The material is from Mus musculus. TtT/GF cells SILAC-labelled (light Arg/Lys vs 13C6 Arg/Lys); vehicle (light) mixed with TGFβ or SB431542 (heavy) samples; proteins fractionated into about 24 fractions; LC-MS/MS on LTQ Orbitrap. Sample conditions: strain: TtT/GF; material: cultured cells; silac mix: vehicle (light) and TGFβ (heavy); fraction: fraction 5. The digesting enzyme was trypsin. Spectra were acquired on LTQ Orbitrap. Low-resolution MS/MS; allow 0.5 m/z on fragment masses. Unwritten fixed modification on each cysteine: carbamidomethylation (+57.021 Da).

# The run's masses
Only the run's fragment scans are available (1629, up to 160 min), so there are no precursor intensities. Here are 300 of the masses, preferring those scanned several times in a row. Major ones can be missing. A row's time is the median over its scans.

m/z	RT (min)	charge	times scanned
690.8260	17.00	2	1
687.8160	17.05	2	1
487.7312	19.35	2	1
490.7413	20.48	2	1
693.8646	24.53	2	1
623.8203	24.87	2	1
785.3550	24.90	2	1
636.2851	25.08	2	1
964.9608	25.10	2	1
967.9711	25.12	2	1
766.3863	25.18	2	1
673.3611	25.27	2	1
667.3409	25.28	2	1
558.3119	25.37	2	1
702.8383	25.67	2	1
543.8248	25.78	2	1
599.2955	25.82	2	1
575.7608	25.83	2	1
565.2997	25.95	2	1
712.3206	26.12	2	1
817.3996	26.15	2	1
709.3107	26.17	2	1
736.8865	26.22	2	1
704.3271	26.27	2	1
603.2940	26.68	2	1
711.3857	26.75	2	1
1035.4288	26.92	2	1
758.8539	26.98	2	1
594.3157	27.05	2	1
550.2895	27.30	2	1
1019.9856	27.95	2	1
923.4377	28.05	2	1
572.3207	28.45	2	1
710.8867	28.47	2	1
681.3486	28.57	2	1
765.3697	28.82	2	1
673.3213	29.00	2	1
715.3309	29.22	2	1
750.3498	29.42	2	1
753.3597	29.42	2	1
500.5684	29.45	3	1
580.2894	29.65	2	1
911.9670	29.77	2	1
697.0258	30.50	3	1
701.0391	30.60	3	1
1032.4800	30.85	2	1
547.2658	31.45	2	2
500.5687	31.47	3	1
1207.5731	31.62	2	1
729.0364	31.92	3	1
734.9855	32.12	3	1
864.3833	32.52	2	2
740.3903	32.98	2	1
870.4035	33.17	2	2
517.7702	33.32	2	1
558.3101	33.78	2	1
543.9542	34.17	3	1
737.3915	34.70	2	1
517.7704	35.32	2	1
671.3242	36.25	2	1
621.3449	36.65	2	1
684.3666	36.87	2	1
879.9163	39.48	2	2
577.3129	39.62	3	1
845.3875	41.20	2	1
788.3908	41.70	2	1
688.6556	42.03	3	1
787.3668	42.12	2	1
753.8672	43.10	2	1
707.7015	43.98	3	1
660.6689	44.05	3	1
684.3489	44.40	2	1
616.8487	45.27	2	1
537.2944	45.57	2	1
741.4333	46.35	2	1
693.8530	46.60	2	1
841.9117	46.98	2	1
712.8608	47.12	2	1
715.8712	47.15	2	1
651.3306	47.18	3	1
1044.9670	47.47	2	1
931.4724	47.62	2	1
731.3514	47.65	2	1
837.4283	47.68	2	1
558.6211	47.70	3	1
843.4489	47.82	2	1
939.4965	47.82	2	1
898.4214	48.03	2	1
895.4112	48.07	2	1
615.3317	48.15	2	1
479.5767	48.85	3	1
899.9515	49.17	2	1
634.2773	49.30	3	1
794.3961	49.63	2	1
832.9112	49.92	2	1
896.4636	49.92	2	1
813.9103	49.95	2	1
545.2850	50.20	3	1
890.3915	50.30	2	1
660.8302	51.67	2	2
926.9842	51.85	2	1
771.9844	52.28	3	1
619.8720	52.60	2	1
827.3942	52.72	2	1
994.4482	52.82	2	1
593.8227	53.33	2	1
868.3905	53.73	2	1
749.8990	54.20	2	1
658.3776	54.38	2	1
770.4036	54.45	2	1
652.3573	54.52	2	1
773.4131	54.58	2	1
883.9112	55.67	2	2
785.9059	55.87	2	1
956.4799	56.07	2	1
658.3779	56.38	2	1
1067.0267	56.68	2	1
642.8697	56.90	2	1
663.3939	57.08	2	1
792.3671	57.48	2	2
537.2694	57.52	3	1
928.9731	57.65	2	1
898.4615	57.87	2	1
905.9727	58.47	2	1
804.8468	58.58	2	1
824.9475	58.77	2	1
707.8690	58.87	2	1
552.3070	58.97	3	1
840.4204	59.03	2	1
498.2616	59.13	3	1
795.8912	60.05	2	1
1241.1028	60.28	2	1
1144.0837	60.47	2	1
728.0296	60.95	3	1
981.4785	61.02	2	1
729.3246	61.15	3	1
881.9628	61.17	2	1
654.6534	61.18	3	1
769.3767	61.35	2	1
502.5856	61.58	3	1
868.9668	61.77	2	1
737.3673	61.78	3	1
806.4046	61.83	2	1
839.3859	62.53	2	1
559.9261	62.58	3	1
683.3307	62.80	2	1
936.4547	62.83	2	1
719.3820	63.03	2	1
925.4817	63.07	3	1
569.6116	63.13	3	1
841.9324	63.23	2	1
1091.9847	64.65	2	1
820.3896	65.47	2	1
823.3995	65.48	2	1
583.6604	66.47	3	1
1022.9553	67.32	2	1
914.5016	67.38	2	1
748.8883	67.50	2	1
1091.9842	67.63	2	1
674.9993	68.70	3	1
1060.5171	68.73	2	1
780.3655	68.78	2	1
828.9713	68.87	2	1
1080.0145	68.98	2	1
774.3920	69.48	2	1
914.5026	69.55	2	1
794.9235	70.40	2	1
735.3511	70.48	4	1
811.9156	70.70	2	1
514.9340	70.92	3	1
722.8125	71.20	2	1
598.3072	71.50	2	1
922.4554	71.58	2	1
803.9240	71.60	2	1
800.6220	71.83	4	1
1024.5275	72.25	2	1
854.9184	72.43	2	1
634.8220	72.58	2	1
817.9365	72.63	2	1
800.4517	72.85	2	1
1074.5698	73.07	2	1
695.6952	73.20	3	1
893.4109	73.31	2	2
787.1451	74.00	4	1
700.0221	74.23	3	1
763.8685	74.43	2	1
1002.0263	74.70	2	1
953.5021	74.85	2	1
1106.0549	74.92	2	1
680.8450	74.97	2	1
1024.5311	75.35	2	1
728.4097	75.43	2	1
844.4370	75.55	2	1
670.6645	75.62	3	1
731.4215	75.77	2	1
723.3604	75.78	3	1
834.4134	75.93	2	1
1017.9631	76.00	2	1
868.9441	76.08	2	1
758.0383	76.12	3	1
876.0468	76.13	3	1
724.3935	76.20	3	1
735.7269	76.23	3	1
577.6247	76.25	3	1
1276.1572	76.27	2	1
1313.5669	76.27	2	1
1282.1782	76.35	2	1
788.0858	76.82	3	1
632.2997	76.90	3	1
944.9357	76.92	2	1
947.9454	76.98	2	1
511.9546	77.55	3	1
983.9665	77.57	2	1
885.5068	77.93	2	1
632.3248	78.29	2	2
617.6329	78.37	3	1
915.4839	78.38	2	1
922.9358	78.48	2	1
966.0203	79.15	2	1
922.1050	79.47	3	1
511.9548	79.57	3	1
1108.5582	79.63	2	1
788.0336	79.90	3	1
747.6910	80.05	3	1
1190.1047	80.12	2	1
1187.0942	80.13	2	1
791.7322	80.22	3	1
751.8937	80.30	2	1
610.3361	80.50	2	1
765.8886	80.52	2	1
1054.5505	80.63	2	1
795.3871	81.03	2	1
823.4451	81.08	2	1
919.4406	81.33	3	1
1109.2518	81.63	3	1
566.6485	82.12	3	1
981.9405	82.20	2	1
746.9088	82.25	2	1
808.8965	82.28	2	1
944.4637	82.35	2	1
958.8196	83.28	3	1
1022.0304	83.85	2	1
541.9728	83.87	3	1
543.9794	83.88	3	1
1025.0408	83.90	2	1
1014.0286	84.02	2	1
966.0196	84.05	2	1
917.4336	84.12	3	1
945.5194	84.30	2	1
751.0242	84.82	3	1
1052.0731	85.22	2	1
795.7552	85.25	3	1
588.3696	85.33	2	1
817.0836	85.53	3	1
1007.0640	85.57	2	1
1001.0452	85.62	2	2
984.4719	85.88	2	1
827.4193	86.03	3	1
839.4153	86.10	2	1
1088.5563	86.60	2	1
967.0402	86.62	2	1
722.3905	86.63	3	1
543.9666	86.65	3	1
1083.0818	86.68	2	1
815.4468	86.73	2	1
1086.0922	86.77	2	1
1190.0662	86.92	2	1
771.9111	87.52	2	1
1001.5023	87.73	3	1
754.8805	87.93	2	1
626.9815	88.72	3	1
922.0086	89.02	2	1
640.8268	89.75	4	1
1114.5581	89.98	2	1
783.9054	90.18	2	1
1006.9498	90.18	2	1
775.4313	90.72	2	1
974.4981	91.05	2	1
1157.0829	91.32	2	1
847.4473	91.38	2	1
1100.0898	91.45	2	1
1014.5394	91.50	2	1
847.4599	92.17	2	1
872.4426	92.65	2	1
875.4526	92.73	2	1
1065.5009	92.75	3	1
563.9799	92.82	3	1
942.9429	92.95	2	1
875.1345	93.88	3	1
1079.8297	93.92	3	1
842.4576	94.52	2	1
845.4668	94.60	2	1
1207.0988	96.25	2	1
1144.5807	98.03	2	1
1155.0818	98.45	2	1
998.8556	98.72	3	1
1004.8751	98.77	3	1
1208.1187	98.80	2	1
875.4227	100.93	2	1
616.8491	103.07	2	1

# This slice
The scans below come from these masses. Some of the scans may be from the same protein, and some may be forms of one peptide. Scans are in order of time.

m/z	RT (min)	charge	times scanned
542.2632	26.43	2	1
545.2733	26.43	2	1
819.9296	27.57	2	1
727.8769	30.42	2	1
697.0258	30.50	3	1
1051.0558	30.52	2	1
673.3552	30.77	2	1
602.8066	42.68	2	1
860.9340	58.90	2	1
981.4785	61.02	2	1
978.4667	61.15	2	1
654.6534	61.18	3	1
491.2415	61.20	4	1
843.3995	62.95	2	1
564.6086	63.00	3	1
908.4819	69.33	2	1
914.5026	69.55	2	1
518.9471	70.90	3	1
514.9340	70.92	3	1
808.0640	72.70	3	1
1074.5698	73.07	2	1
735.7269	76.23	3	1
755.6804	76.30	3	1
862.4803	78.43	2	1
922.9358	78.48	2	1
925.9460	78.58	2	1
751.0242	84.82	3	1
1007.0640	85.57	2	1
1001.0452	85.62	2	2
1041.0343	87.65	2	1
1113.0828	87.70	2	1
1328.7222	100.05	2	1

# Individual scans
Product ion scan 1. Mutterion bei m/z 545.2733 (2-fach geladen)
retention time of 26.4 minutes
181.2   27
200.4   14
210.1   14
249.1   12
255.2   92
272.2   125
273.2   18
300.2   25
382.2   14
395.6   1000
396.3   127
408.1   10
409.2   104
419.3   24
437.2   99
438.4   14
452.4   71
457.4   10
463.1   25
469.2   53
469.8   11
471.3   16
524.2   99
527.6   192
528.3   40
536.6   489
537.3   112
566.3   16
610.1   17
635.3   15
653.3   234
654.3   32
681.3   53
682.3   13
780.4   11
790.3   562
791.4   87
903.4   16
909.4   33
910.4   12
Identified fragments:
- y1 +R[Label:13C(6)], 181.2
- y4 +DVE, 524.2
- y5 +E, 653.3
- y6 +H, 790.3
- y6(2+), 395.6
- y7(2+) +I, 452.4
- b2 +WI, 300.2
- b3 +H, 437.2
- b5 +ED, 681.3
- b6 +V, 780.4
- b7 +E, 909.4
- b3-H2O, 419.3
- a2, 272.2
- y3 or a3, 409.2
- precursor-H2O(2+), 536.6
- b3 isotope, 438.4
- y5 isotope, 654.3
- b5 isotope, 682.3
- y6 isotope, 791.4
- b7 isotope, 910.4
Top candidate: WIHEDVER[Label:13C(6)]
Confidence: confident
Could also be: none in contention
Source protein: Calumenin (Calu, O35887)

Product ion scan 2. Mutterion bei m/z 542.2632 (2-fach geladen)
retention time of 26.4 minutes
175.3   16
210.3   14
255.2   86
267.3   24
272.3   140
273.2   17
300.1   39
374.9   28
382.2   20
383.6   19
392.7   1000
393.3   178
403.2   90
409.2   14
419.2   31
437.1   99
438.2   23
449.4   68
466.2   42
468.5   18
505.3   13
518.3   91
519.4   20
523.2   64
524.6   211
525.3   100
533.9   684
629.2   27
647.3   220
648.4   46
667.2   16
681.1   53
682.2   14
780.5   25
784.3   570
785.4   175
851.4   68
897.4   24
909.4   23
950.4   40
Relative to scan 1, the neutral mass is about 6.02 Da lighter. Shared peaks include that scan's b2, b3, b6 and b7. Shifted by that mass, divided by the ion's charge: that scan's y4 to 518.3, y5 to 647.3, y6 to 784.3, y6(2+) to 392.7, y7(2+) to 449.4.
Identified fragments:
- y3 +VER, 403.2
- y4 +D, 518.3
- y5 +E, 647.3
- y6 +H, 784.3
- y6(2+), 392.7
- y7 +I, 897.4
- y7(2+), 449.4
- b2 +WI, 300.1
- b3 +H, 437.1
- b6 +EDV, 780.5
- b7 +E, 909.4
- y5-H2O, 629.2
- b3-H2O, 419.2
- a2, 272.3
- a3, 409.2
- b3 isotope, 438.2
- y4 isotope, 519.4
- y5 isotope, 648.4
- y6 isotope, 785.4
Top candidate: WIHEDVER
Confidence: confident
Could also be: none in contention
Source protein: Calumenin (Calu, O35887)

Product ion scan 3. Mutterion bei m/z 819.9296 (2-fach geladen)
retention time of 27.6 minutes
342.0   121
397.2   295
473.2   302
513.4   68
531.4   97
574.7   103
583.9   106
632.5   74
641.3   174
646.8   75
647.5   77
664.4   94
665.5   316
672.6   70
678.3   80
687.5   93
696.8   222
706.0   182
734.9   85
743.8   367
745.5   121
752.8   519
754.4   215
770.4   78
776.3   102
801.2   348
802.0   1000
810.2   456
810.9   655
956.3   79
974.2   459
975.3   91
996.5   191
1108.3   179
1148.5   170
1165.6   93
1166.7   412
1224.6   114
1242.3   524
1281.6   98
Identified fragments:
- y3 +PFK[Label:13C(6)], 397.2
- y4 +K[Label:13C(6)], 531.4
- y5 +K[Label:13C(6)], 665.5
- y8 +SED, 996.5
- y10 +GL, 1166.7
- y10(2+), 583.9
- y11 +D, 1281.6
- y11(2+), 641.3
- y12(2+) +E, 706.0
- y13(2+) +P, 754.4
- b4, 473.2
- b9, 974.2
- b10 +K[Label:13C(6)], 1108.3
- b13(2+) +K[Label:13C(6)]PF, 743.8
- y4-H2O, 513.4
- y5-H2O, 647.5
- y11-H2O(2+), 632.5
- y12-H2O(2+), 696.8
- y13-H2O(2+), 745.5
- b9-H2O, 956.3
- b11-H2O, 1224.6
- precursor-H2O(2+), 810.9
- b9 isotope, 975.3
Top candidate: MPEDGLSEDK[Label:13C(6)]K[Label:13C(6)]PFK[Label:13C(6)]
Confidence: confident
Could also be: none in contention
Source protein: Caldesmon 1 (Cald1, S4R1T7)

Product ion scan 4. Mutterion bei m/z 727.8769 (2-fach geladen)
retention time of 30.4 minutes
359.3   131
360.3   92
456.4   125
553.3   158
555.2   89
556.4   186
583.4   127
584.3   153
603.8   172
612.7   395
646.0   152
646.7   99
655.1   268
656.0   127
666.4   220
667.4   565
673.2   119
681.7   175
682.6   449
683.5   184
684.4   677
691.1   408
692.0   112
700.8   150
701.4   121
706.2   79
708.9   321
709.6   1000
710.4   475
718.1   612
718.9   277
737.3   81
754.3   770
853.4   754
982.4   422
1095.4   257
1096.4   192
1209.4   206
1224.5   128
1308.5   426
Identified fragments:
- y3 +LVK, 359.3
- y5 +GH, 553.3
- y6 +N, 667.4
- y7 +S, 754.3
- y8 +V, 853.4
- y9 +E, 982.4
- y10 +L, 1095.4
- y11 +E, 1224.5
- y11(2+), 612.7
- b11, 1209.4
- b12 +V, 1308.5
- y7-NH3, 737.3
- y11-H2O(2+), 603.8
Top candidate: TEELEVSNGHLVK
Confidence: confident
Could also be: none in contention
Source protein: Isoform 2 of Leucine-rich repeat flightless-interacting protein 1 (Lrrfip1, Q3UZ39-2) (or a close relative)

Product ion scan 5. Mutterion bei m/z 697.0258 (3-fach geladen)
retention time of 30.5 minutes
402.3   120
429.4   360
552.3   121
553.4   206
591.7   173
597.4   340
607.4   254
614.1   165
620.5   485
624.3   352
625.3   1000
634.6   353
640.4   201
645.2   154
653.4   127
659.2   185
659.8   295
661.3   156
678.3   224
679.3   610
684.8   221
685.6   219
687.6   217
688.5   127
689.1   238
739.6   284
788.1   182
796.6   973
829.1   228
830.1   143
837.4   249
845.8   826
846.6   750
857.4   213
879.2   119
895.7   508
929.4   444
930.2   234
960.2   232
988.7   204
Identified fragments:
- y3 +NIR, 402.3
- y5 +KD, 645.2
- y7 +PD, 857.4
- y7(2+), 429.4
- y11(2+), 620.5
- y12(2+) +H, 689.1
- y13(2+) +T, 739.6
- y14(2+) +N, 796.6
- y15(2+) +V, 845.8
- y16(2+) +V, 895.7
- y16(3+), 597.4
- y17(2+) +E, 960.2
- y18(2+) +G, 988.7
- b11(2+), 552.3
Top candidate: LGEVVNTHGPVEPDKDNIR
Confidence: confident
Could also be: none in contention
Source protein: Glycylpeptide N-tetradecanoyltransferase 1 (Nmt1, O70310)

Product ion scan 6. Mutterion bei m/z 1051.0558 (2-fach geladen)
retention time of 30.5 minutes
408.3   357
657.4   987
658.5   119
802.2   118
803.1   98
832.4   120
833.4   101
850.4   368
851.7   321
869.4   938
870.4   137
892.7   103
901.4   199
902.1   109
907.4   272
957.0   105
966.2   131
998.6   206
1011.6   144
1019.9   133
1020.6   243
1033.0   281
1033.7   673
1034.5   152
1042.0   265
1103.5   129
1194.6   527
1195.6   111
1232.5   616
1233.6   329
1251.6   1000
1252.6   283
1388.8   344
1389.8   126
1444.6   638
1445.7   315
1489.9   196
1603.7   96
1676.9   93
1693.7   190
Compared with scan 5, the neutral mass is about 12.04 Da heavier. Shifted by that mass, divided by the ion's charge: that scan's y5 to 657.4, y7 to 869.4, y16(2+) to 901.4, y17(2+) to 966.2.
Identified fragments:
- y3 +NIR[Label:13C(6)], 408.3
- y5 +K[Label:13C(6)]D, 657.4
- y7 +PD, 869.4
- y8 +E, 998.6
- y10 +PV, 1194.6
- y11 +G, 1251.6
- y12 +H, 1388.8
- y13 +T, 1489.9
- y14 +N, 1603.7
- y16(2+) +VV, 901.4
- y17(2+) +E, 966.2
- b8, 850.4
- b9 +G, 907.4
- b11 +PV, 1103.5
- b12 +E, 1232.5
- b14 +PD, 1444.6
- b16 +K[Label:13C(6)]D, 1693.7
- y17-H2O(2+), 957.0
- b8-H2O, 832.4
- b16-NH3, 1676.9
- precursor-H2O(2+), 1042.0
- y5 isotope, 658.5
- y7 isotope, 870.4
- y10 isotope, 1195.6
- b12 isotope, 1233.6
- y11 isotope, 1252.6
- y12 isotope, 1389.8
- b14 isotope, 1445.7
Top candidate: LGEVVNTHGPVEPDK[Label:13C(6)]DNIR[Label:13C(6)]
Confidence: confident
Could also be: none in contention
Source protein: Glycylpeptide N-tetradecanoyltransferase 1 (Nmt1, O70310)

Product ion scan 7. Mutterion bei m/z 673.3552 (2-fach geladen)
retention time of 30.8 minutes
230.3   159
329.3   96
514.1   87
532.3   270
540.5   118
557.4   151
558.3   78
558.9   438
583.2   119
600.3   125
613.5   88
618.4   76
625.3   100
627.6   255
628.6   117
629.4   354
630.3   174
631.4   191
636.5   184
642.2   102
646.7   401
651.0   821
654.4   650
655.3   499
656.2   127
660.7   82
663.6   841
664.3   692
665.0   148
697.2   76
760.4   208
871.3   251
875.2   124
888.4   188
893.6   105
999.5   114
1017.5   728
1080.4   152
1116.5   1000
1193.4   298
Identified fragments:
- y4, 532.3
- y5 +V, 631.4
- y6 +E, 760.4
- y7 +Q, 888.4
- y8 +E, 1017.5
- y9 +V, 1116.5
- y9(2+), 558.9
- b3 +TQV, 329.3
- b9, 1080.4
- y7-NH3, 871.3
- y8-H2O, 999.5
- b6-H2O, 697.2
Top candidate: TQVEQEVEHLK[Label:13C(6)]
Confidence: confident
Could also be: none in contention
Source protein: Optineurin (Optn, Q8K3K8)

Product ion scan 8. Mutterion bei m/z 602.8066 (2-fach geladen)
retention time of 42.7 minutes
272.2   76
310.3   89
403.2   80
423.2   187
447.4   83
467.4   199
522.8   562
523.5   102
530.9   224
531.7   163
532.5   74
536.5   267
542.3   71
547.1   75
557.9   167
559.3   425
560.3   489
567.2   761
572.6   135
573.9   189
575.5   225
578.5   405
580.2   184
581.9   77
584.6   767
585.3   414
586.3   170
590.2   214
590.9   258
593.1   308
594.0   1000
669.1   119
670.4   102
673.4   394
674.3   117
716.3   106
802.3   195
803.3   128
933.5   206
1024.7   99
Identified fragments:
- y2 +ER[Label:13C(6)], 310.3
- y3 +L, 423.2
- y4 +L, 536.5
- y5 +H, 673.4
- y6 +E, 802.3
- y7 +M, 933.5
- y7(2+), 467.4
- y9(2+) +AE, 567.2
- b3 +AAE, 272.2
- b4 +M, 403.2
- b6 +EH, 669.1
- b9 +LLE, 1024.7
- precursor-H2O(2+), 594.0
- y5 isotope, 674.3
- y6 isotope, 803.3
Top candidate: AAEMEHLLER[Label:13C(6)]
Confidence: confident
Could also be: none in contention
Source protein: E3 ubiquitin-protein ligase synoviolin (Syvn1, Q9DBY1)

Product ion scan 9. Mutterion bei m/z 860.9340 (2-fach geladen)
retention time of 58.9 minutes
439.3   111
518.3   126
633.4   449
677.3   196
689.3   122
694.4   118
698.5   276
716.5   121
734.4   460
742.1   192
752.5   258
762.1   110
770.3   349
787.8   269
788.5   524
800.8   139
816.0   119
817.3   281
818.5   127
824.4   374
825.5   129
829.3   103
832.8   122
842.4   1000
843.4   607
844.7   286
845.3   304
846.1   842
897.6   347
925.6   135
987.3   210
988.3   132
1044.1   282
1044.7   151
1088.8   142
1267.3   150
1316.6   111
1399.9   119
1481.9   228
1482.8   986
Identified fragments:
- y5, 633.4
- y6 +T, 734.4
- y7 +Y, 897.6
- y8 +F, 1044.7
- y12, 1482.8
- y12(2+), 742.1
- b6, 677.3
- b7 +F, 824.4
- b8 +Y, 987.3
- b9 +T, 1088.8
- y4-H2O, 518.3
- y6-H2O, 716.5
- b7 isotope, 825.5
- b8 isotope, 988.3
Top candidate: THPVEIFYTPEPER[Label:13C(6)]
Confidence: probable
Could also be: none in contention
Source protein: ATP-dependent RNA helicase DHX15 (Dhx15, O35286)

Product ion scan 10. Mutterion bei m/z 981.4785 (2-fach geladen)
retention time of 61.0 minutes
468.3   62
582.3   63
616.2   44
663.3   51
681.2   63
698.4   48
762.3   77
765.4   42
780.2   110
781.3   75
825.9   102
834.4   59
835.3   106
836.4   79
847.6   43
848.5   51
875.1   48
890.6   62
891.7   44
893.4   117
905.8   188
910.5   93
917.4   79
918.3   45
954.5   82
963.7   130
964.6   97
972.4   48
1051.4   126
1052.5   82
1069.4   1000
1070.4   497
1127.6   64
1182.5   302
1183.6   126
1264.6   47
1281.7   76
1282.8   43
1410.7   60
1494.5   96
Identified fragments:
- y3 +WEK[Label:13C(6)], 468.3
- y5 +TE, 698.4
- y6 +H, 835.3
- y8 +PH, 1069.4
- y9 +I, 1182.5
- y10 +V, 1281.7
- y11 +E, 1410.7
- y13(2+) +QE, 834.4
- b6, 780.2
- b7 +I, 893.4
- b9 +PH, 1127.6
- b12 +HTE, 1494.5
- b14(2+) +WE, 905.8
- y7-H2O, 954.5
- y8-H2O, 1051.4
- b5-H2O, 663.3
- b6-H2O, 762.3
- y8-H2O isotope, 1052.5
- y8 isotope, 1070.4
- y9 isotope, 1183.6
- y10 isotope, 1282.8
Top candidate: FFQEEVIPHHTEWEK[Label:13C(6)]
Confidence: confident
Could also be: none in contention
Source protein: Long-chain specific acyl-CoA dehydrogenase, mitochondrial (Acadl, P51174)

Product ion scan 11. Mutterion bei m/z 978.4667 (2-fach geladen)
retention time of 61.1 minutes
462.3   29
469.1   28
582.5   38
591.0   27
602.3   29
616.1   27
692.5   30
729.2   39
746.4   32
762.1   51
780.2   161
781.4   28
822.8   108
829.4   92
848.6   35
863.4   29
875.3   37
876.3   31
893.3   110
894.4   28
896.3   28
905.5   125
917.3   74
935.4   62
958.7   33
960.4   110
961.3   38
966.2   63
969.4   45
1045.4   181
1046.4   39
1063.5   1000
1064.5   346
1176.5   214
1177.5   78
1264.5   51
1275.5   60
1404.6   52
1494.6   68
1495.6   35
Relative to scan 10, this peptide measures about 6.02 Da lighter. Recurring here: scan 10's b6, b7, b12 and b14(2+). Moved by the same mass: scan 10's y3 to 462.3, y6 to 829.4, y8 to 1063.5, y9 to 1176.5, y10 to 1275.5.
Identified fragments:
- y3 +WEK, 462.3
- y4 +E, 591.0
- y6 +HT, 829.4
- y7 +H, 966.2
- y8 +P, 1063.5
- y9 +I, 1176.5
- y10 +V, 1275.5
- y11 +E, 1404.6
- b6, 780.2
- b7 +I, 893.3
- b10 +PHH, 1264.5
- b12 +TE, 1494.6
- b14(2+) +WE, 905.5
- y8-H2O, 1045.4
- b6-H2O, 762.1
- b7-H2O, 875.3
- y13-H2O(2+) or y13-NH3(2+), 822.8
- precursor-H2O(2+), 969.4
- b6 isotope, 781.4
- b7 isotope, 894.4
- y8 isotope, 1064.5
- y9 isotope, 1177.5
- b12 isotope, 1495.6
Top candidate: FFQEEVIPHHTEWEK
Confidence: confident
Could also be: none in contention
Source protein: Long-chain specific acyl-CoA dehydrogenase, mitochondrial (Acadl, P51174)

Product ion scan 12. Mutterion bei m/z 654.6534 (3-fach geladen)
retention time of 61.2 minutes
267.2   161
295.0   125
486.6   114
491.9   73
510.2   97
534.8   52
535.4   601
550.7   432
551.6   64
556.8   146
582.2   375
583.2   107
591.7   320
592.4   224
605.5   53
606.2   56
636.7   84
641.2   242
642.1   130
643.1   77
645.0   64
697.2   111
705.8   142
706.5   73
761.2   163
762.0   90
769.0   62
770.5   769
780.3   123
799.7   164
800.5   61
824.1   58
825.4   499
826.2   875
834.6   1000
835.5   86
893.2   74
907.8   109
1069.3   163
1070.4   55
Same neutral mass as scan 10, in a different charge state and at about the same time. The peaks in common include that scan's b6, b7, y8 and y13(2+).
Identified fragments:
- y8, 1069.3
- y8(2+), 535.4
- y9(2+) +I, 591.7
- y10(2+) +V, 641.2
- y11(2+) +E, 705.8
- y12(2+) +E, 770.5
- y13(2+) +Q, 834.6
- y13(3+), 556.8
- y14(2+) +F, 907.8
- b2 +FF, 295.0
- b6, 780.3
- b7 +I, 893.2
- y13-H2O(2+), 825.4
- y7(2+) or b8-H2O(2+), 486.6
- y8 isotope, 1070.4
Top candidate: FFQEEVIPHHTEWEK[Label:13C(6)]
Confidence: confident
Could also be: none in contention
Source protein: Long-chain specific acyl-CoA dehydrogenase, mitochondrial (Acadl, P51174)

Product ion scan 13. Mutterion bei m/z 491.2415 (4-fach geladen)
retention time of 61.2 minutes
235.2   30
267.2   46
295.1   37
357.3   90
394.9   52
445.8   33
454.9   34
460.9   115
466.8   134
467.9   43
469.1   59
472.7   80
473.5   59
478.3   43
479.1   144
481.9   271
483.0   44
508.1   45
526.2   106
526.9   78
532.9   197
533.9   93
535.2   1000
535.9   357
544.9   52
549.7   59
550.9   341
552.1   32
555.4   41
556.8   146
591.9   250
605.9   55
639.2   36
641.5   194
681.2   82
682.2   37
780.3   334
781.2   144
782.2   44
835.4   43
Same neutral mass as scan 12, in a different charge state and at about the same time. The peaks in common include scan 12's b2, b6, y8(2+), y9(2+), y10(2+) and y13(3+).
Identified fragments:
- y6, 835.4
- y8(2+) +PH, 535.2
- y8(3+), 357.3
- y9(2+) +I, 591.9
- y10(2+) +V, 641.5
- y13(3+) +QEE, 556.8
- b2 +FF, 295.1
- b5 +QEE, 681.2
- b6 +V, 780.3
- y8-H2O(2+), 526.2
- a2, 267.2
- b5 isotope, 682.2
- b6 isotope, 781.2
Top candidate: FFQEEVIPHHTEWEK[Label:13C(6)]
Confidence: confident
Could also be: none in contention
Source protein: Long-chain specific acyl-CoA dehydrogenase, mitochondrial (Acadl, P51174)

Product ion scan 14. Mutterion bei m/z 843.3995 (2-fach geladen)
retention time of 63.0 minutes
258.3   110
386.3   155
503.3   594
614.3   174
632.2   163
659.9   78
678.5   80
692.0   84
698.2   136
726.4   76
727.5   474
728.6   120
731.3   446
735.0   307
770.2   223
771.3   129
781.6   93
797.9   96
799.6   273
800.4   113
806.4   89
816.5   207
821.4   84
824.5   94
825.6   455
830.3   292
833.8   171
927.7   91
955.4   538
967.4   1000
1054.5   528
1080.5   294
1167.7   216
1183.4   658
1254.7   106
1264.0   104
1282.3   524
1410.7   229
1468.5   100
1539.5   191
Identified fragments:
- y4, 503.3
- y5 +E, 632.2
- y6 +V, 731.3
- y7 +V, 830.3
- y8 +H, 967.4
- y9 +I, 1080.5
- y10 +S, 1167.7
- y12 +WD, 1468.5
- y12(2+), 735.0
- b8, 955.4
- b9 +V, 1054.5
- b10 +E, 1183.4
- b12 +VQ, 1410.7
- b13 +E, 1539.5
- b13(2+), 770.2
- y5-H2O, 614.3
- b3-H2O or y3-H2O, 386.3
- b11 or y11, 1282.3
Top candidate: GCWDSIHVVEVQEK
Confidence: confident
Could also be: none in contention
Source protein: F-actin-capping protein subunit beta (Capzb, P47757)

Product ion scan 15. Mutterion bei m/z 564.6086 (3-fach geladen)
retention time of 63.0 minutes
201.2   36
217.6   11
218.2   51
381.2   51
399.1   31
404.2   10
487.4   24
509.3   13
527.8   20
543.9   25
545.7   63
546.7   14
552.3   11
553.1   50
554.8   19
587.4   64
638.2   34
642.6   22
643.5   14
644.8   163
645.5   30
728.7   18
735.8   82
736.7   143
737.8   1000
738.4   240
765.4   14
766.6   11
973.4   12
Identified fragments:
- y5, 638.2
- y8(2+) +HVV, 487.4
- y9(2+) +I, 543.9
- y10(2+) +S, 587.4
- y11(2+) +D, 644.8
- y12(2+) +W, 737.8
- y13(3+) +C, 545.7
- b2 +GC, 218.2
Top candidate: GCWDSIHVVEVQEK[Label:13C(6)]
Confidence: confident
Could also be: none in contention
Source protein: F-actin-capping protein subunit beta (Capzb, P47757)

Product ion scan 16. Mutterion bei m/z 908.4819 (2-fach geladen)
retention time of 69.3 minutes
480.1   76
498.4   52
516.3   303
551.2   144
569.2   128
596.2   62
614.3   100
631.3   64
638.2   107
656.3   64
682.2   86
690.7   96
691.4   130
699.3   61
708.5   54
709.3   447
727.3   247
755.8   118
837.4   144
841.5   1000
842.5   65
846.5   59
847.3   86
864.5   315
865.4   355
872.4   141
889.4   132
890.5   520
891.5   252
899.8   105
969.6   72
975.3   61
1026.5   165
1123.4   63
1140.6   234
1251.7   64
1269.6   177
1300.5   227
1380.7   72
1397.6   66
Identified fragments:
- y4, 516.3
- y5 +D, 631.3
- y7 +PL, 841.5
- y8 +K, 969.6
- y9 +G, 1026.5
- y10 +N, 1140.6
- y11 +E, 1269.6
- y12 +Q, 1397.6
- y12(2+), 699.3
- y14(2+) +YL, 837.4
- b8, 847.3
- b9 +K, 975.3
- b12 +PLD, 1300.5
- y4-H2O, 498.4
- y5-NH3, 614.3
- y6-NH3, 727.3
- y11-H2O, 1251.7
- y12-NH3, 1380.7
- y13(2+) or b14-H2O(2+), 755.8
- y7 isotope, 842.5
Top candidate: AAYLQENGKPLDEVLR
Confidence: confident
Could also be: none in contention
Source protein: Annexin A1 (Anxa1, P10107)

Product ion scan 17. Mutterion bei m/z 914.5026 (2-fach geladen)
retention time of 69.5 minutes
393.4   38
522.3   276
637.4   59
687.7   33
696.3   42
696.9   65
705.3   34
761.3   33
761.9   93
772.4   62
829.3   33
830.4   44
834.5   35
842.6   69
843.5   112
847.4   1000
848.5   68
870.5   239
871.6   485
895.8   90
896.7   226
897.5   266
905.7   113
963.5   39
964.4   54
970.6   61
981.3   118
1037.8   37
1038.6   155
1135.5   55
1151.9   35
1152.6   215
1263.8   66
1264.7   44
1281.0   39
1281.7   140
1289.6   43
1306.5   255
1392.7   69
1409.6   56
Relative to scan 16, this peptide measures about 12.04 Da heavier. Shifted by that mass, divided by the ion's charge: that scan's y9 to 1038.6, y10 to 1152.6, y11 to 1281.7, y12 to 1409.6, y12(2+) to 705.3.
Identified fragments:
- y3 +VLR[Label:13C(6)], 393.4
- y4 +E, 522.3
- y5 +D, 637.4
- y9, 1038.6
- y10 +N, 1152.6
- y11 +E, 1281.7
- y12 +Q, 1409.6
- y12(2+), 705.3
- y13(2+) +L, 761.9
- y14(2+) +Y, 843.5
- b12, 1306.5
- y10-NH3, 1135.5
- y11-H2O, 1263.8
- y12-NH3, 1392.7
- y12-H2O(2+), 696.3
- y14-H2O(2+), 834.5
- b7-H2O, 772.4
- b12-NH3, 1289.6
- y7 or b8, 847.4
- b9 or y8, 981.3
- precursor-H2O(2+), 905.7
Top candidate: AAYLQENGK[Label:13C(6)]PLDEVLR[Label:13C(6)]
Confidence: confident
Could also be: none in contention
Source protein: Annexin A1 (Anxa1, P10107)

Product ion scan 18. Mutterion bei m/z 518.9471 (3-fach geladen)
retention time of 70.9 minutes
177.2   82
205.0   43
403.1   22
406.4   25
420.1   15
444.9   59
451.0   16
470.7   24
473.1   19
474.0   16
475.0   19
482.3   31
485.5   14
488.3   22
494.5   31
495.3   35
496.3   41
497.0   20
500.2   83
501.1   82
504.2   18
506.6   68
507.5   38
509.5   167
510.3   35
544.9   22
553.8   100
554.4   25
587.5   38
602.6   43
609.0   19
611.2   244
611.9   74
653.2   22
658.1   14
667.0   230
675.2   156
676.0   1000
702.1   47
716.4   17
Identified fragments:
- y3 +LHK[Label:13C(6)], 403.1
- y5 +AL, 587.5
- y8(2+) +R[Label:13C(6)]IE, 496.3
- y9(2+) +D, 553.8
- y10(2+) +D, 611.2
- y11(2+) +E, 676.0
- y12(3+) +F, 500.2
- b2 +GF, 205.0
- b12(2+), 702.1
- y11-H2O(2+), 667.0
- a2, 177.2
Top candidate: GFEDDR[Label:13C(6)]IEALLHK[Label:13C(6)]
Confidence: confident
Could also be: none in contention
Source protein: Presequence protease, mitochondrial (Pitrm1, Q8K411)

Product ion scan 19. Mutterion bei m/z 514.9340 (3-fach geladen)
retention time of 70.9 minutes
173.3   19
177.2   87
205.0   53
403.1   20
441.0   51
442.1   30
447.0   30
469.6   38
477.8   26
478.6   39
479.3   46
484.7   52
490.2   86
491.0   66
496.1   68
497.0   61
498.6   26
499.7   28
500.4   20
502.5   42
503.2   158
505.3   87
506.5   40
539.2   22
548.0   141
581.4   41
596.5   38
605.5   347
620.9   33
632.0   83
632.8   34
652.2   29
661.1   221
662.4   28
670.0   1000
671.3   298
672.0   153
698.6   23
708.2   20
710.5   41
Compared with scan 18, the neutral mass is about 12.04 Da lighter. The peaks in common include that scan's b2. Moved by the same mass, divided by the ion's charge: that scan's y9(2+) to 548.0, y10(2+) to 605.5, y11(2+) to 670.0.
Identified fragments:
- y5, 581.4
- y6 +E, 710.5
- y9(2+) +DRI, 548.0
- y10(2+) +D, 605.5
- y11(2+) +E, 670.0
- b2 +GF, 205.0
- y11-H2O(2+), 661.1
- a2, 177.2
- y8(2+) or y12-H2O(3+), 490.2
Top candidate: GFEDDRIEALLHK
Confidence: confident
Could also be: none in contention
Source protein: Presequence protease, mitochondrial (Pitrm1, Q8K411)

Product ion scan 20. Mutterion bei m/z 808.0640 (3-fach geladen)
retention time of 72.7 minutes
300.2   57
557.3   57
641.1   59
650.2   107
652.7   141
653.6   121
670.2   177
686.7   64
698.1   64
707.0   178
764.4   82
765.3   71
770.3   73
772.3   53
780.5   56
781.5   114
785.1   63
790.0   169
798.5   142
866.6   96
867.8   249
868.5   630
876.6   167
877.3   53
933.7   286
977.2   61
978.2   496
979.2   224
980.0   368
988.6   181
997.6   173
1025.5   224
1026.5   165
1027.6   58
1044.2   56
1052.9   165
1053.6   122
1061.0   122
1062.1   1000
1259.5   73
Identified fragments:
- y7, 876.6
- y11(2+), 650.2
- y12(2+) +L, 707.0
- y13(2+) +D, 764.4
- y16(2+) +IQP, 933.7
- y17(2+) +Q, 997.6
- y18(2+) +E, 1062.1
- b2 +IW, 300.2
- b4 +EQ, 557.3
- b5 +I, 670.2
- b6 +Q, 798.5
- y12-H2O(2+), 698.1
- y17-H2O(2+), 988.6
- b6-H2O, 780.5
- b6-NH3, 781.5
Top candidate: IWEQIQPDLHTNAECVATYK[Label:13C(6)]
Confidence: confident
Could also be: none in contention
Source protein: Aminoacyl tRNA synthase complex-interacting multifunctional protein 1 (Aimp1, P31230)

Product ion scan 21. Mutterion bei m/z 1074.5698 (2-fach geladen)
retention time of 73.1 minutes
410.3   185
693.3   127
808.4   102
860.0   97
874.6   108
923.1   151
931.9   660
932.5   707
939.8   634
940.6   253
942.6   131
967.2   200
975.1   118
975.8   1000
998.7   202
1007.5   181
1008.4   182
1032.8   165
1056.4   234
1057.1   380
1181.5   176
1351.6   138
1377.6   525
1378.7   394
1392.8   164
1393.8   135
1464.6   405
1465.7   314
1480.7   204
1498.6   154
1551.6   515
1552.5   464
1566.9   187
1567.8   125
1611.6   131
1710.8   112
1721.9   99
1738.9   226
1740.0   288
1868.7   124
Identified fragments:
- y4, 410.3
- y10, 1181.5
- y12 +PV, 1377.6
- y13 +S, 1464.6
- y14 +S, 1551.6
- y17(2+) +PTI, 931.9
- y18(2+) +S, 975.8
- b16, 1738.9
- y17-H2O(2+), 923.1
- b16-NH3, 1721.9
- a16, 1710.8
- y12 isotope, 1378.7
- y13 isotope, 1465.7
- y14 isotope, 1552.5
- b16 isotope, 1740.0
Top candidate: VVSPTISSPVCQEQLIEAGK[Label:13C(6)]
Confidence: probable
Could also be: none in contention
Source protein: Talin-2 (Tln2, Q71LX4)

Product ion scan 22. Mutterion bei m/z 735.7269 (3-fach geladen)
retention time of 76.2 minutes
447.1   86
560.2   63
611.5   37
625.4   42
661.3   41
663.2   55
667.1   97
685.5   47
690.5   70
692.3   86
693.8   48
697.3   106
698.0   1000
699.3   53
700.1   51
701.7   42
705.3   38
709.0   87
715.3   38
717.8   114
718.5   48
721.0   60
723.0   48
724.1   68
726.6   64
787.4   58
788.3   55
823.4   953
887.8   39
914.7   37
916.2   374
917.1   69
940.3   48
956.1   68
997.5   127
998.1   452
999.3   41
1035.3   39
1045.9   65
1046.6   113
Identified fragments:
- y5, 625.4
- y14(2+), 823.4
- y16(2+) +GE, 916.2
- y17(2+) +Y, 998.1
- y18(2+) +P, 1046.6
- y18(3+), 698.0
- b5, 560.2
- y18-H2O(3+), 692.3
Top candidate: IPYGEPMPVGFEEK[Label:13C(6)]PVYIK[Label:13C(6)]
Confidence: confident
Could also be: none in contention
Source protein: Activating signal cointegrator 1 complex subunit 3 (Ascc3, E9PZJ8)

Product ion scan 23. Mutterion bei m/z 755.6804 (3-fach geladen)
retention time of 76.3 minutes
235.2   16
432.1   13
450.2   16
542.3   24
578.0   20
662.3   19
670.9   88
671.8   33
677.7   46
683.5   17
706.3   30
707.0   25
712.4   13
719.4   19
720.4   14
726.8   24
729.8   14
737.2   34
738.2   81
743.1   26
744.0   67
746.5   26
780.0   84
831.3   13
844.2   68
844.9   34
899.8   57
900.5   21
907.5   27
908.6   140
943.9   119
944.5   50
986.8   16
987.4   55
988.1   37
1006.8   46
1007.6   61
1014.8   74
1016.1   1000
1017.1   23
Identified fragments:
- y9(2+), 542.3
- y11(2+) +WA, 670.9
- y12(2+) +A, 706.3
- y13(2+) +F, 780.0
- y15(2+) +QE, 908.6
- y16(2+) +A, 943.9
- y17(2+) +S, 987.4
- y18(2+) +G, 1016.1
- y19(3+) +F, 726.8
- b9-H2O, 907.5
Top candidate: SFGSAQEFAWAHDSSEYAIR[Label:13C(6)]
Confidence: confident
Could also be: none in contention
Source protein: Coatomer subunit beta' (Copb2, O55029)

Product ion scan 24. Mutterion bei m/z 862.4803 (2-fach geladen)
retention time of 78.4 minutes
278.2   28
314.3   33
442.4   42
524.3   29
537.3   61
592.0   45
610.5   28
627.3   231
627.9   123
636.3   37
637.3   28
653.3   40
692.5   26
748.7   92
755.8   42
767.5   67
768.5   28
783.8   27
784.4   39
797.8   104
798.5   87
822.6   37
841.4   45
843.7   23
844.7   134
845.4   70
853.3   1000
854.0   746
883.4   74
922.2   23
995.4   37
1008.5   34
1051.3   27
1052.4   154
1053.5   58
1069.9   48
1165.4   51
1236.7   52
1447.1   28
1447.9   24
Identified fragments:
- y2 +PR[Label:13C(6)], 278.2
- y5 +VNR[Label:13C(6)], 653.3
- y6 +M, 784.4
- y7 +V, 883.4
- y7(2+), 442.4
- y10(2+) +LGE, 592.0
- y13(2+) +LEA, 748.7
- y14(2+) +V, 797.8
- b8, 841.4
- y4-NH3, 537.3
- y5-NH3, 636.3
- y6-NH3, 767.5
- y8-NH3, 995.4
- y9-NH3, 1052.4
- y11-NH3, 1236.7
- b5-H2O, 524.3
- a3, 314.3
- a6 or y11(2+), 627.3
- precursor-H2O(2+), 853.3
- y6-NH3 isotope, 768.5
Top candidate: EVLEALGEVMVNR[Label:13C(6)]PR[Label:13C(6)]
Confidence: confident
Could also be: none in contention
Source protein: ATP-binding cassette sub-family F member 1 (Abcf1, Q6P542)

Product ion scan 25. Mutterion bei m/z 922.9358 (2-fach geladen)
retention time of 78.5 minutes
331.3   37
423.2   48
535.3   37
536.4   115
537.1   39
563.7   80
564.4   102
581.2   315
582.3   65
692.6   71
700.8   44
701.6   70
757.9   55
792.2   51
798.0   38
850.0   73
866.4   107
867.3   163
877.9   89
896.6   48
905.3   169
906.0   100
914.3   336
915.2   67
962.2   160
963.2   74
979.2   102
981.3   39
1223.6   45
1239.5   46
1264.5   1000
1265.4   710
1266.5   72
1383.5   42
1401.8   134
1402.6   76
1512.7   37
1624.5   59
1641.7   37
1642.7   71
Identified fragments:
- y7, 866.4
- y8 +D, 981.3
- y11 +PGE, 1264.5
- y13(2+) +IH, 757.9
- b5, 581.2
- b9, 979.2
- b10(2+) +F, 563.7
- b11 +L, 1239.5
- b13 +CL, 1512.7
- b14 +E, 1641.7
- y12-H2O, 1383.5
- precursor-H2O(2+), 914.3
- b5 isotope, 582.3
- y11 isotope, 1265.4
Top candidate: CGIIHPGEDFLCLEGK
Confidence: possible
Could also be: CGILHPGEDFLCLEGK - possible
Leucine and isoleucine cannot be told apart here.
Source protein: Plasma membrane calcium-transporting ATPase 1 (Atp2b1, G5E829) (or a close relative)

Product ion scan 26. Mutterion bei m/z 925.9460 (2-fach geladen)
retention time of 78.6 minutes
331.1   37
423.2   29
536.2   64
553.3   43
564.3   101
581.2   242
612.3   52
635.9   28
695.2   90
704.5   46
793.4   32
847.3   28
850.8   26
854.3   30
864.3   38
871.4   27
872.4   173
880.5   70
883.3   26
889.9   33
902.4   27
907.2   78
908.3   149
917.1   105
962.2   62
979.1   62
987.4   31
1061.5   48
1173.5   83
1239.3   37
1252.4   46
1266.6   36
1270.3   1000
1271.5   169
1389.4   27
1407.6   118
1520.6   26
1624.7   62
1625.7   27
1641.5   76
Identified fragments:
- y5, 612.3
- y7 +FL, 872.4
- y8 +D, 987.4
- y10 +GE, 1173.5
- y11 +P, 1270.3
- y11(2+), 635.9
- y12 +H, 1407.6
- y12(2+), 704.5
- y13 +I, 1520.6
- b3 +CGI, 331.1
- b5 +IH, 581.2
- b8 +PGE, 864.3
- b11 +DFL, 1239.3
- b14 +CLE, 1641.5
- y7-H2O, 854.3
- y11-H2O, 1252.4
- y12-H2O, 1389.4
- y12-H2O(2+), 695.2
- a5, 553.3
- precursor-H2O(2+), 917.1
- y11 isotope, 1271.5
Top candidate: CGIIHPGEDFLCLEGK[Label:13C(6)]
Confidence: possible
Could also be: CGILHPGEDFLCLEGK[Label:13C(6)] - possible
Leucine and isoleucine cannot be told apart here.
Source protein: Plasma membrane calcium-transporting ATPase 1 (Atp2b1, G5E829) (or a close relative)

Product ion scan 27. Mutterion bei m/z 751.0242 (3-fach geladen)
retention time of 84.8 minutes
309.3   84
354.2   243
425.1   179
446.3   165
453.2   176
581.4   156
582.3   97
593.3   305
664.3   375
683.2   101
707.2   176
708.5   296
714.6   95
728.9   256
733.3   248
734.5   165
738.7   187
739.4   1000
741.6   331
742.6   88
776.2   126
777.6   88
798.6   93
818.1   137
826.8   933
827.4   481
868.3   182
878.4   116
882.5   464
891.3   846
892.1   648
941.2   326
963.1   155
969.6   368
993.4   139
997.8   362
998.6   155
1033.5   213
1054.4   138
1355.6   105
Identified fragments:
- y2 +QR[Label:13C(6)], 309.3
- y3 +H, 446.3
- y4 +F, 593.3
- y5 +A, 664.3
- y6 +L, 777.6
- y7 +T, 878.4
- y8 +D, 993.4
- y10(2+) +WW, 683.2
- y12(2+) +TE, 798.6
- y13(2+) +G, 826.8
- y14(2+) +E, 891.3
- y15(2+) +V, 941.2
- y16(2+) +G, 969.6
- y17(2+) +G, 997.8
- y18(2+) +A, 1033.5
- y19(3+) +G, 708.5
- y13-H2O(2+), 818.1
- y14-H2O(2+), 882.5
- b5-NH3, 354.2
- b6-NH3, 453.2
- b7-H2O, 581.4
- b10-H2O, 868.3
- b11-H2O, 1054.4
- b13-H2O, 1355.6
- b14-H2O(2+), 728.9
- b18-H2O(2+), 963.1
Top candidate: QGAGGVEGTEWWDTLAFHQR[Label:13C(6)]
Confidence: confident
Could also be: none in contention
Source protein: Chondroitin sulfate proteoglycan 4 (Cspg4, Q8VHY0)

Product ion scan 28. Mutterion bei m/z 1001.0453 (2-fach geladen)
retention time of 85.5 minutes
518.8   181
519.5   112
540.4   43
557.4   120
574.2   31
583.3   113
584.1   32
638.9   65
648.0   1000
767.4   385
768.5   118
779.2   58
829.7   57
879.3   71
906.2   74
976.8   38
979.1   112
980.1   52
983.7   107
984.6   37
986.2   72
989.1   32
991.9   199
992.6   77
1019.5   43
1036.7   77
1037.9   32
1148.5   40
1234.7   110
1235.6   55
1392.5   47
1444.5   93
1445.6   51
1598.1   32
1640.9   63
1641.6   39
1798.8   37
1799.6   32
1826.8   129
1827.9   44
Identified fragments:
- y5, 557.4
- y7 +PL, 767.4
- y9 +LR, 1036.7
- y9(2+), 518.8
- y10(2+) +E, 583.3
- y11(2+) +E, 648.0
- y13(2+) +FD, 779.2
- y14(2+) +T, 829.7
- b10, 1234.7
- y5-NH3, 540.4
- y11-H2O(2+), 638.9
- precursor-H2O(2+), 991.9
- y7 isotope, 768.5
- y9 isotope, 1037.9
- b10 isotope, 1235.6
Top candidate: MLVTFDEELRPLPVSVR
Confidence: confident
Could also be: none in contention
Source protein: 26S proteasome non-ATPase regulatory subunit 2 (Psmd2, Q8VDM4)

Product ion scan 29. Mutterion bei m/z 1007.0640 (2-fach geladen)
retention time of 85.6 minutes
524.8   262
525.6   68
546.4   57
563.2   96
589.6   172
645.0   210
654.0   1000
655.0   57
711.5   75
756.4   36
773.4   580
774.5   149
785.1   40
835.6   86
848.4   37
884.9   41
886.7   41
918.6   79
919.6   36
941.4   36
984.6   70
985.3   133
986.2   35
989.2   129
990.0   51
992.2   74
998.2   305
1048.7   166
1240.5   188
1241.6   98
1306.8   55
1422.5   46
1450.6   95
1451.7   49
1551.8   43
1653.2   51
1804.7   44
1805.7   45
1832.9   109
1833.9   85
Compared with scan 28, the neutral mass is about 12.04 Da heavier. Shifted by that mass, divided by the ion's charge: that scan's y9 to 1048.7, y9(2+) to 524.8, y10(2+) to 589.6, y11(2+) to 654.0, y13(2+) to 785.1.
Identified fragments:
- y5, 563.2
- y7 +PL, 773.4
- y9 +LR[Label:13C(6)], 1048.7
- y9(2+), 524.8
- y10(2+) +E, 589.6
- y11 +E, 1306.8
- y11(2+), 654.0
- y12(2+) +D, 711.5
- y13(2+) +F, 785.1
- y14(2+) +T, 835.6
- y15(2+) +V, 884.9
- y16(2+) +L, 941.4
- b10, 1240.5
- b12 +PL, 1450.6
- b16, 1832.9
- y7-NH3, 756.4
- y8-NH3, 918.6
- y11-H2O(2+), 645.0
- y13-NH3, 1551.8
- precursor-H2O(2+), 998.2
- y7 isotope, 774.5
- y8-NH3 isotope, 919.6
- b10 isotope, 1241.6
- b12 isotope, 1451.7
- b16 isotope, 1833.9
Top candidate: MLVTFDEELR[Label:13C(6)]PLPVSVR[Label:13C(6)]
Confidence: confident
Could also be: none in contention
Source protein: 26S proteasome non-ATPase regulatory subunit 2 (Psmd2, Q8VDM4)

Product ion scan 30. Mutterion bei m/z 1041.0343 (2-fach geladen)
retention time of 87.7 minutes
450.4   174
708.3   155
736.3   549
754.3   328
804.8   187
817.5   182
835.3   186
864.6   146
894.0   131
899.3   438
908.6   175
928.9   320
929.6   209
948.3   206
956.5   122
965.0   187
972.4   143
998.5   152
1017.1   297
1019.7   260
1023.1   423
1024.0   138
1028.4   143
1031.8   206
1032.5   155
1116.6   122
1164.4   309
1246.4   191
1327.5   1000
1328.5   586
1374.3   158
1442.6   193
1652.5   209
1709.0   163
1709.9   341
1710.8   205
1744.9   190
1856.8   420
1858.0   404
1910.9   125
Identified fragments:
- y4, 450.4
- y7 +QQE, 835.3
- y8 +L, 948.3
- y10 +ES, 1164.4
- y11 +Y, 1327.5
- y12 +D, 1442.6
- y14 +PL, 1652.5
- y15 +G, 1709.9
- y16 +F, 1856.8
- y16(2+), 928.9
- y17(2+) +S, 972.4
- b7, 754.3
- b11, 1246.4
- b12 +Q, 1374.3
- b15 +QEL, 1744.9
- b16(2+) +A, 908.6
- b17(2+) +L, 965.0
- b7-H2O, 736.3
- b8-H2O, 899.3
- b9-H2O, 1028.4
- b17-H2O, 1910.9
- precursor-H2O(2+), 1031.8
- y11 isotope, 1328.5
- y15 isotope, 1710.8
Top candidate: HSFGPLDYESLQQELALK[Label:13C(6)]
Confidence: confident
Could also be: none in contention
Source protein: Isoform 2 of Glutaminase kidney isoform, mitochondrial (Gls, D3Z7P3-2)

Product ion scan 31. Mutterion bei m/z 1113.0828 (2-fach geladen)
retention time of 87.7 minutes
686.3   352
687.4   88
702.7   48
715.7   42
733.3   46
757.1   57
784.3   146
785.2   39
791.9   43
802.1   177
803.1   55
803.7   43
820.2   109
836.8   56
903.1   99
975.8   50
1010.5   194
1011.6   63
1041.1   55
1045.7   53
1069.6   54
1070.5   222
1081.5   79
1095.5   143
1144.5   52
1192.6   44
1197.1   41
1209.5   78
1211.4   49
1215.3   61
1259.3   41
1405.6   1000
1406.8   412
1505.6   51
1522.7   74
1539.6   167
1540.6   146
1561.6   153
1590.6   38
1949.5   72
Identified fragments:
- y6, 686.3
- y9 +PQV, 1010.5
- y10 +A, 1081.5
- y11 +Q, 1209.5
- y13 +PV, 1405.6
- y15 +GV, 1561.6
- y17(2+) +GW, 903.1
- y20(2+) +SFV, 1069.6
- b8, 820.2
- b11 +PVQ, 1144.5
- b12 +A, 1215.3
- b15 +PQV, 1539.6
- y11-NH3, 1192.6
- b8-H2O, 802.1
- b15-NH3, 1522.7
- y6 isotope, 687.4
- b8-H2O isotope, 803.1
- y9 isotope, 1011.6
- b15 isotope, 1540.6
Top candidate: SSFVGWGVPVQAPQVPEAIEK
Confidence: confident
Could also be: none in contention
Source protein: [F-actin]-monooxygenase MICAL1 (Mical1, Q8VDP3)

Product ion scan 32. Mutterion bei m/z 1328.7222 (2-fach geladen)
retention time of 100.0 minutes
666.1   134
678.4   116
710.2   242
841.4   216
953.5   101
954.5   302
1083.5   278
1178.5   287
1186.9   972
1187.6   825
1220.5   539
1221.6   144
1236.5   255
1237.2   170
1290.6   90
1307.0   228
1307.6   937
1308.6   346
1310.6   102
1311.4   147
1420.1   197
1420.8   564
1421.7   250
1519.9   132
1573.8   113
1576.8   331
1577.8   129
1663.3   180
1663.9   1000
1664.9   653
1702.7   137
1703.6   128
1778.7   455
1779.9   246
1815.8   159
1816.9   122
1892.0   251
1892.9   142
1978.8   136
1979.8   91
Identified fragments:
- y5, 678.4
- y6 +Y, 841.4
- y7 +L, 954.5
- y8 +E, 1083.5
- y9 +H, 1220.5
- y10 +S, 1307.6
- y11 +I, 1420.8
- y12 +V, 1519.9
- y13 +G, 1576.8
- y14 +S, 1663.9
- y15 +D, 1778.7
- y16 +L, 1892.0
- y21(2+), 1186.9
- y22(2+) +V, 1237.2
- b16, 1573.8
- y10-NH3, 1290.6
- y9 isotope, 1221.6
- y10 isotope, 1308.6
- y11 isotope, 1421.7
- y13 isotope, 1577.8
- y14 isotope, 1664.9
- y15 isotope, 1779.9
- y16 isotope, 1892.9
Top candidate: ALVPAAELLDSGVISHELYQQLQR[Label:13C(6)]
Confidence: confident
Could also be: none in contention
Source protein: Plectin (Plec, Q9QXS1)

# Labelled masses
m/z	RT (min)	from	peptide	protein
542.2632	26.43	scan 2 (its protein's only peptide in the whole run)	WIHEDVER	Calu (rests on one peptide)
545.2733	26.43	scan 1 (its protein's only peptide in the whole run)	WIHEDVER[Label:13C(6)]	Calu (rests on one peptide)
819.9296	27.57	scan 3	MPEDGLSEDK[Label:13C(6)]K[Label:13C(6)]PFK[Label:13C(6)]	Cald1
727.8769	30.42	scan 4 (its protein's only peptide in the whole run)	TEELEVSNGHLVK	Lrrfip1 (or a close relative) (rests on one peptide)
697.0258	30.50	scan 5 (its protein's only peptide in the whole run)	LGEVVNTHGPVEPDKDNIR	Nmt1 (rests on one peptide)
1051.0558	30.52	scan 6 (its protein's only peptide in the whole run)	LGEVVNTHGPVEPDK[Label:13C(6)]DNIR[Label:13C(6)]	Nmt1 (rests on one peptide)
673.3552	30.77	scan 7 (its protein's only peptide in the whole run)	TQVEQEVEHLK[Label:13C(6)]	Optn (rests on one peptide)
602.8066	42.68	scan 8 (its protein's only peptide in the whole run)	AAEMEHLLER[Label:13C(6)]	Syvn1 (rests on one peptide)
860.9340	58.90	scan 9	THPVEIFYTPEPER[Label:13C(6)]	Dhx15
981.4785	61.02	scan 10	FFQEEVIPHHTEWEK[Label:13C(6)]	Acadl
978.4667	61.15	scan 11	FFQEEVIPHHTEWEK	Acadl
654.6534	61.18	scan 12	FFQEEVIPHHTEWEK[Label:13C(6)]	Acadl
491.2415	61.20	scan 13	FFQEEVIPHHTEWEK[Label:13C(6)]	Acadl
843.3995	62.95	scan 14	GCWDSIHVVEVQEK	Capzb
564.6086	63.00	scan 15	GCWDSIHVVEVQEK[Label:13C(6)]	Capzb
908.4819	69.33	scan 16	AAYLQENGKPLDEVLR	Anxa1
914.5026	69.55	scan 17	AAYLQENGK[Label:13C(6)]PLDEVLR[Label:13C(6)]	Anxa1
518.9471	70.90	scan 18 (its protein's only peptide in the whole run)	GFEDDR[Label:13C(6)]IEALLHK[Label:13C(6)]	Pitrm1 (rests on one peptide)
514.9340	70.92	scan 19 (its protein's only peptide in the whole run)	GFEDDRIEALLHK	Pitrm1 (rests on one peptide)
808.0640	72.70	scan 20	IWEQIQPDLHTNAECVATYK[Label:13C(6)]	Aimp1
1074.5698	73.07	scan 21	VVSPTISSPVCQEQLIEAGK[Label:13C(6)]	Tln2
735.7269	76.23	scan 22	IPYGEPMPVGFEEK[Label:13C(6)]PVYIK[Label:13C(6)]	Ascc3
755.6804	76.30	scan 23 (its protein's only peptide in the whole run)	SFGSAQEFAWAHDSSEYAIR[Label:13C(6)]	Copb2 (rests on one peptide)
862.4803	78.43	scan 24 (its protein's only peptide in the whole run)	EVLEALGEVMVNR[Label:13C(6)]PR[Label:13C(6)]	Abcf1 (rests on one peptide)
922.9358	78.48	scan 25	CGIIHPGEDFLCLEGK (I or L uncertain)	Atp2b1 (or a close relative)
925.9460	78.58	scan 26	CGIIHPGEDFLCLEGK[Label:13C(6)] (I or L uncertain)	Atp2b1 (or a close relative)
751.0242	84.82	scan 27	QGAGGVEGTEWWDTLAFHQR[Label:13C(6)]	Cspg4
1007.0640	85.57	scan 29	MLVTFDEELR[Label:13C(6)]PLPVSVR[Label:13C(6)]	Psmd2
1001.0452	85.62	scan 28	MLVTFDEELRPLPVSVR	Psmd2
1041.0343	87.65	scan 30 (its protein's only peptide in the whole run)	HSFGPLDYESLQQELALK[Label:13C(6)]	Gls (rests on one peptide)
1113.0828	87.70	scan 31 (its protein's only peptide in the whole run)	SSFVGWGVPVQAPQVPEAIEK	Mical1 (rests on one peptide)
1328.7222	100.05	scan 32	ALVPAAELLDSGVISHELYQQLQR[Label:13C(6)]	Plec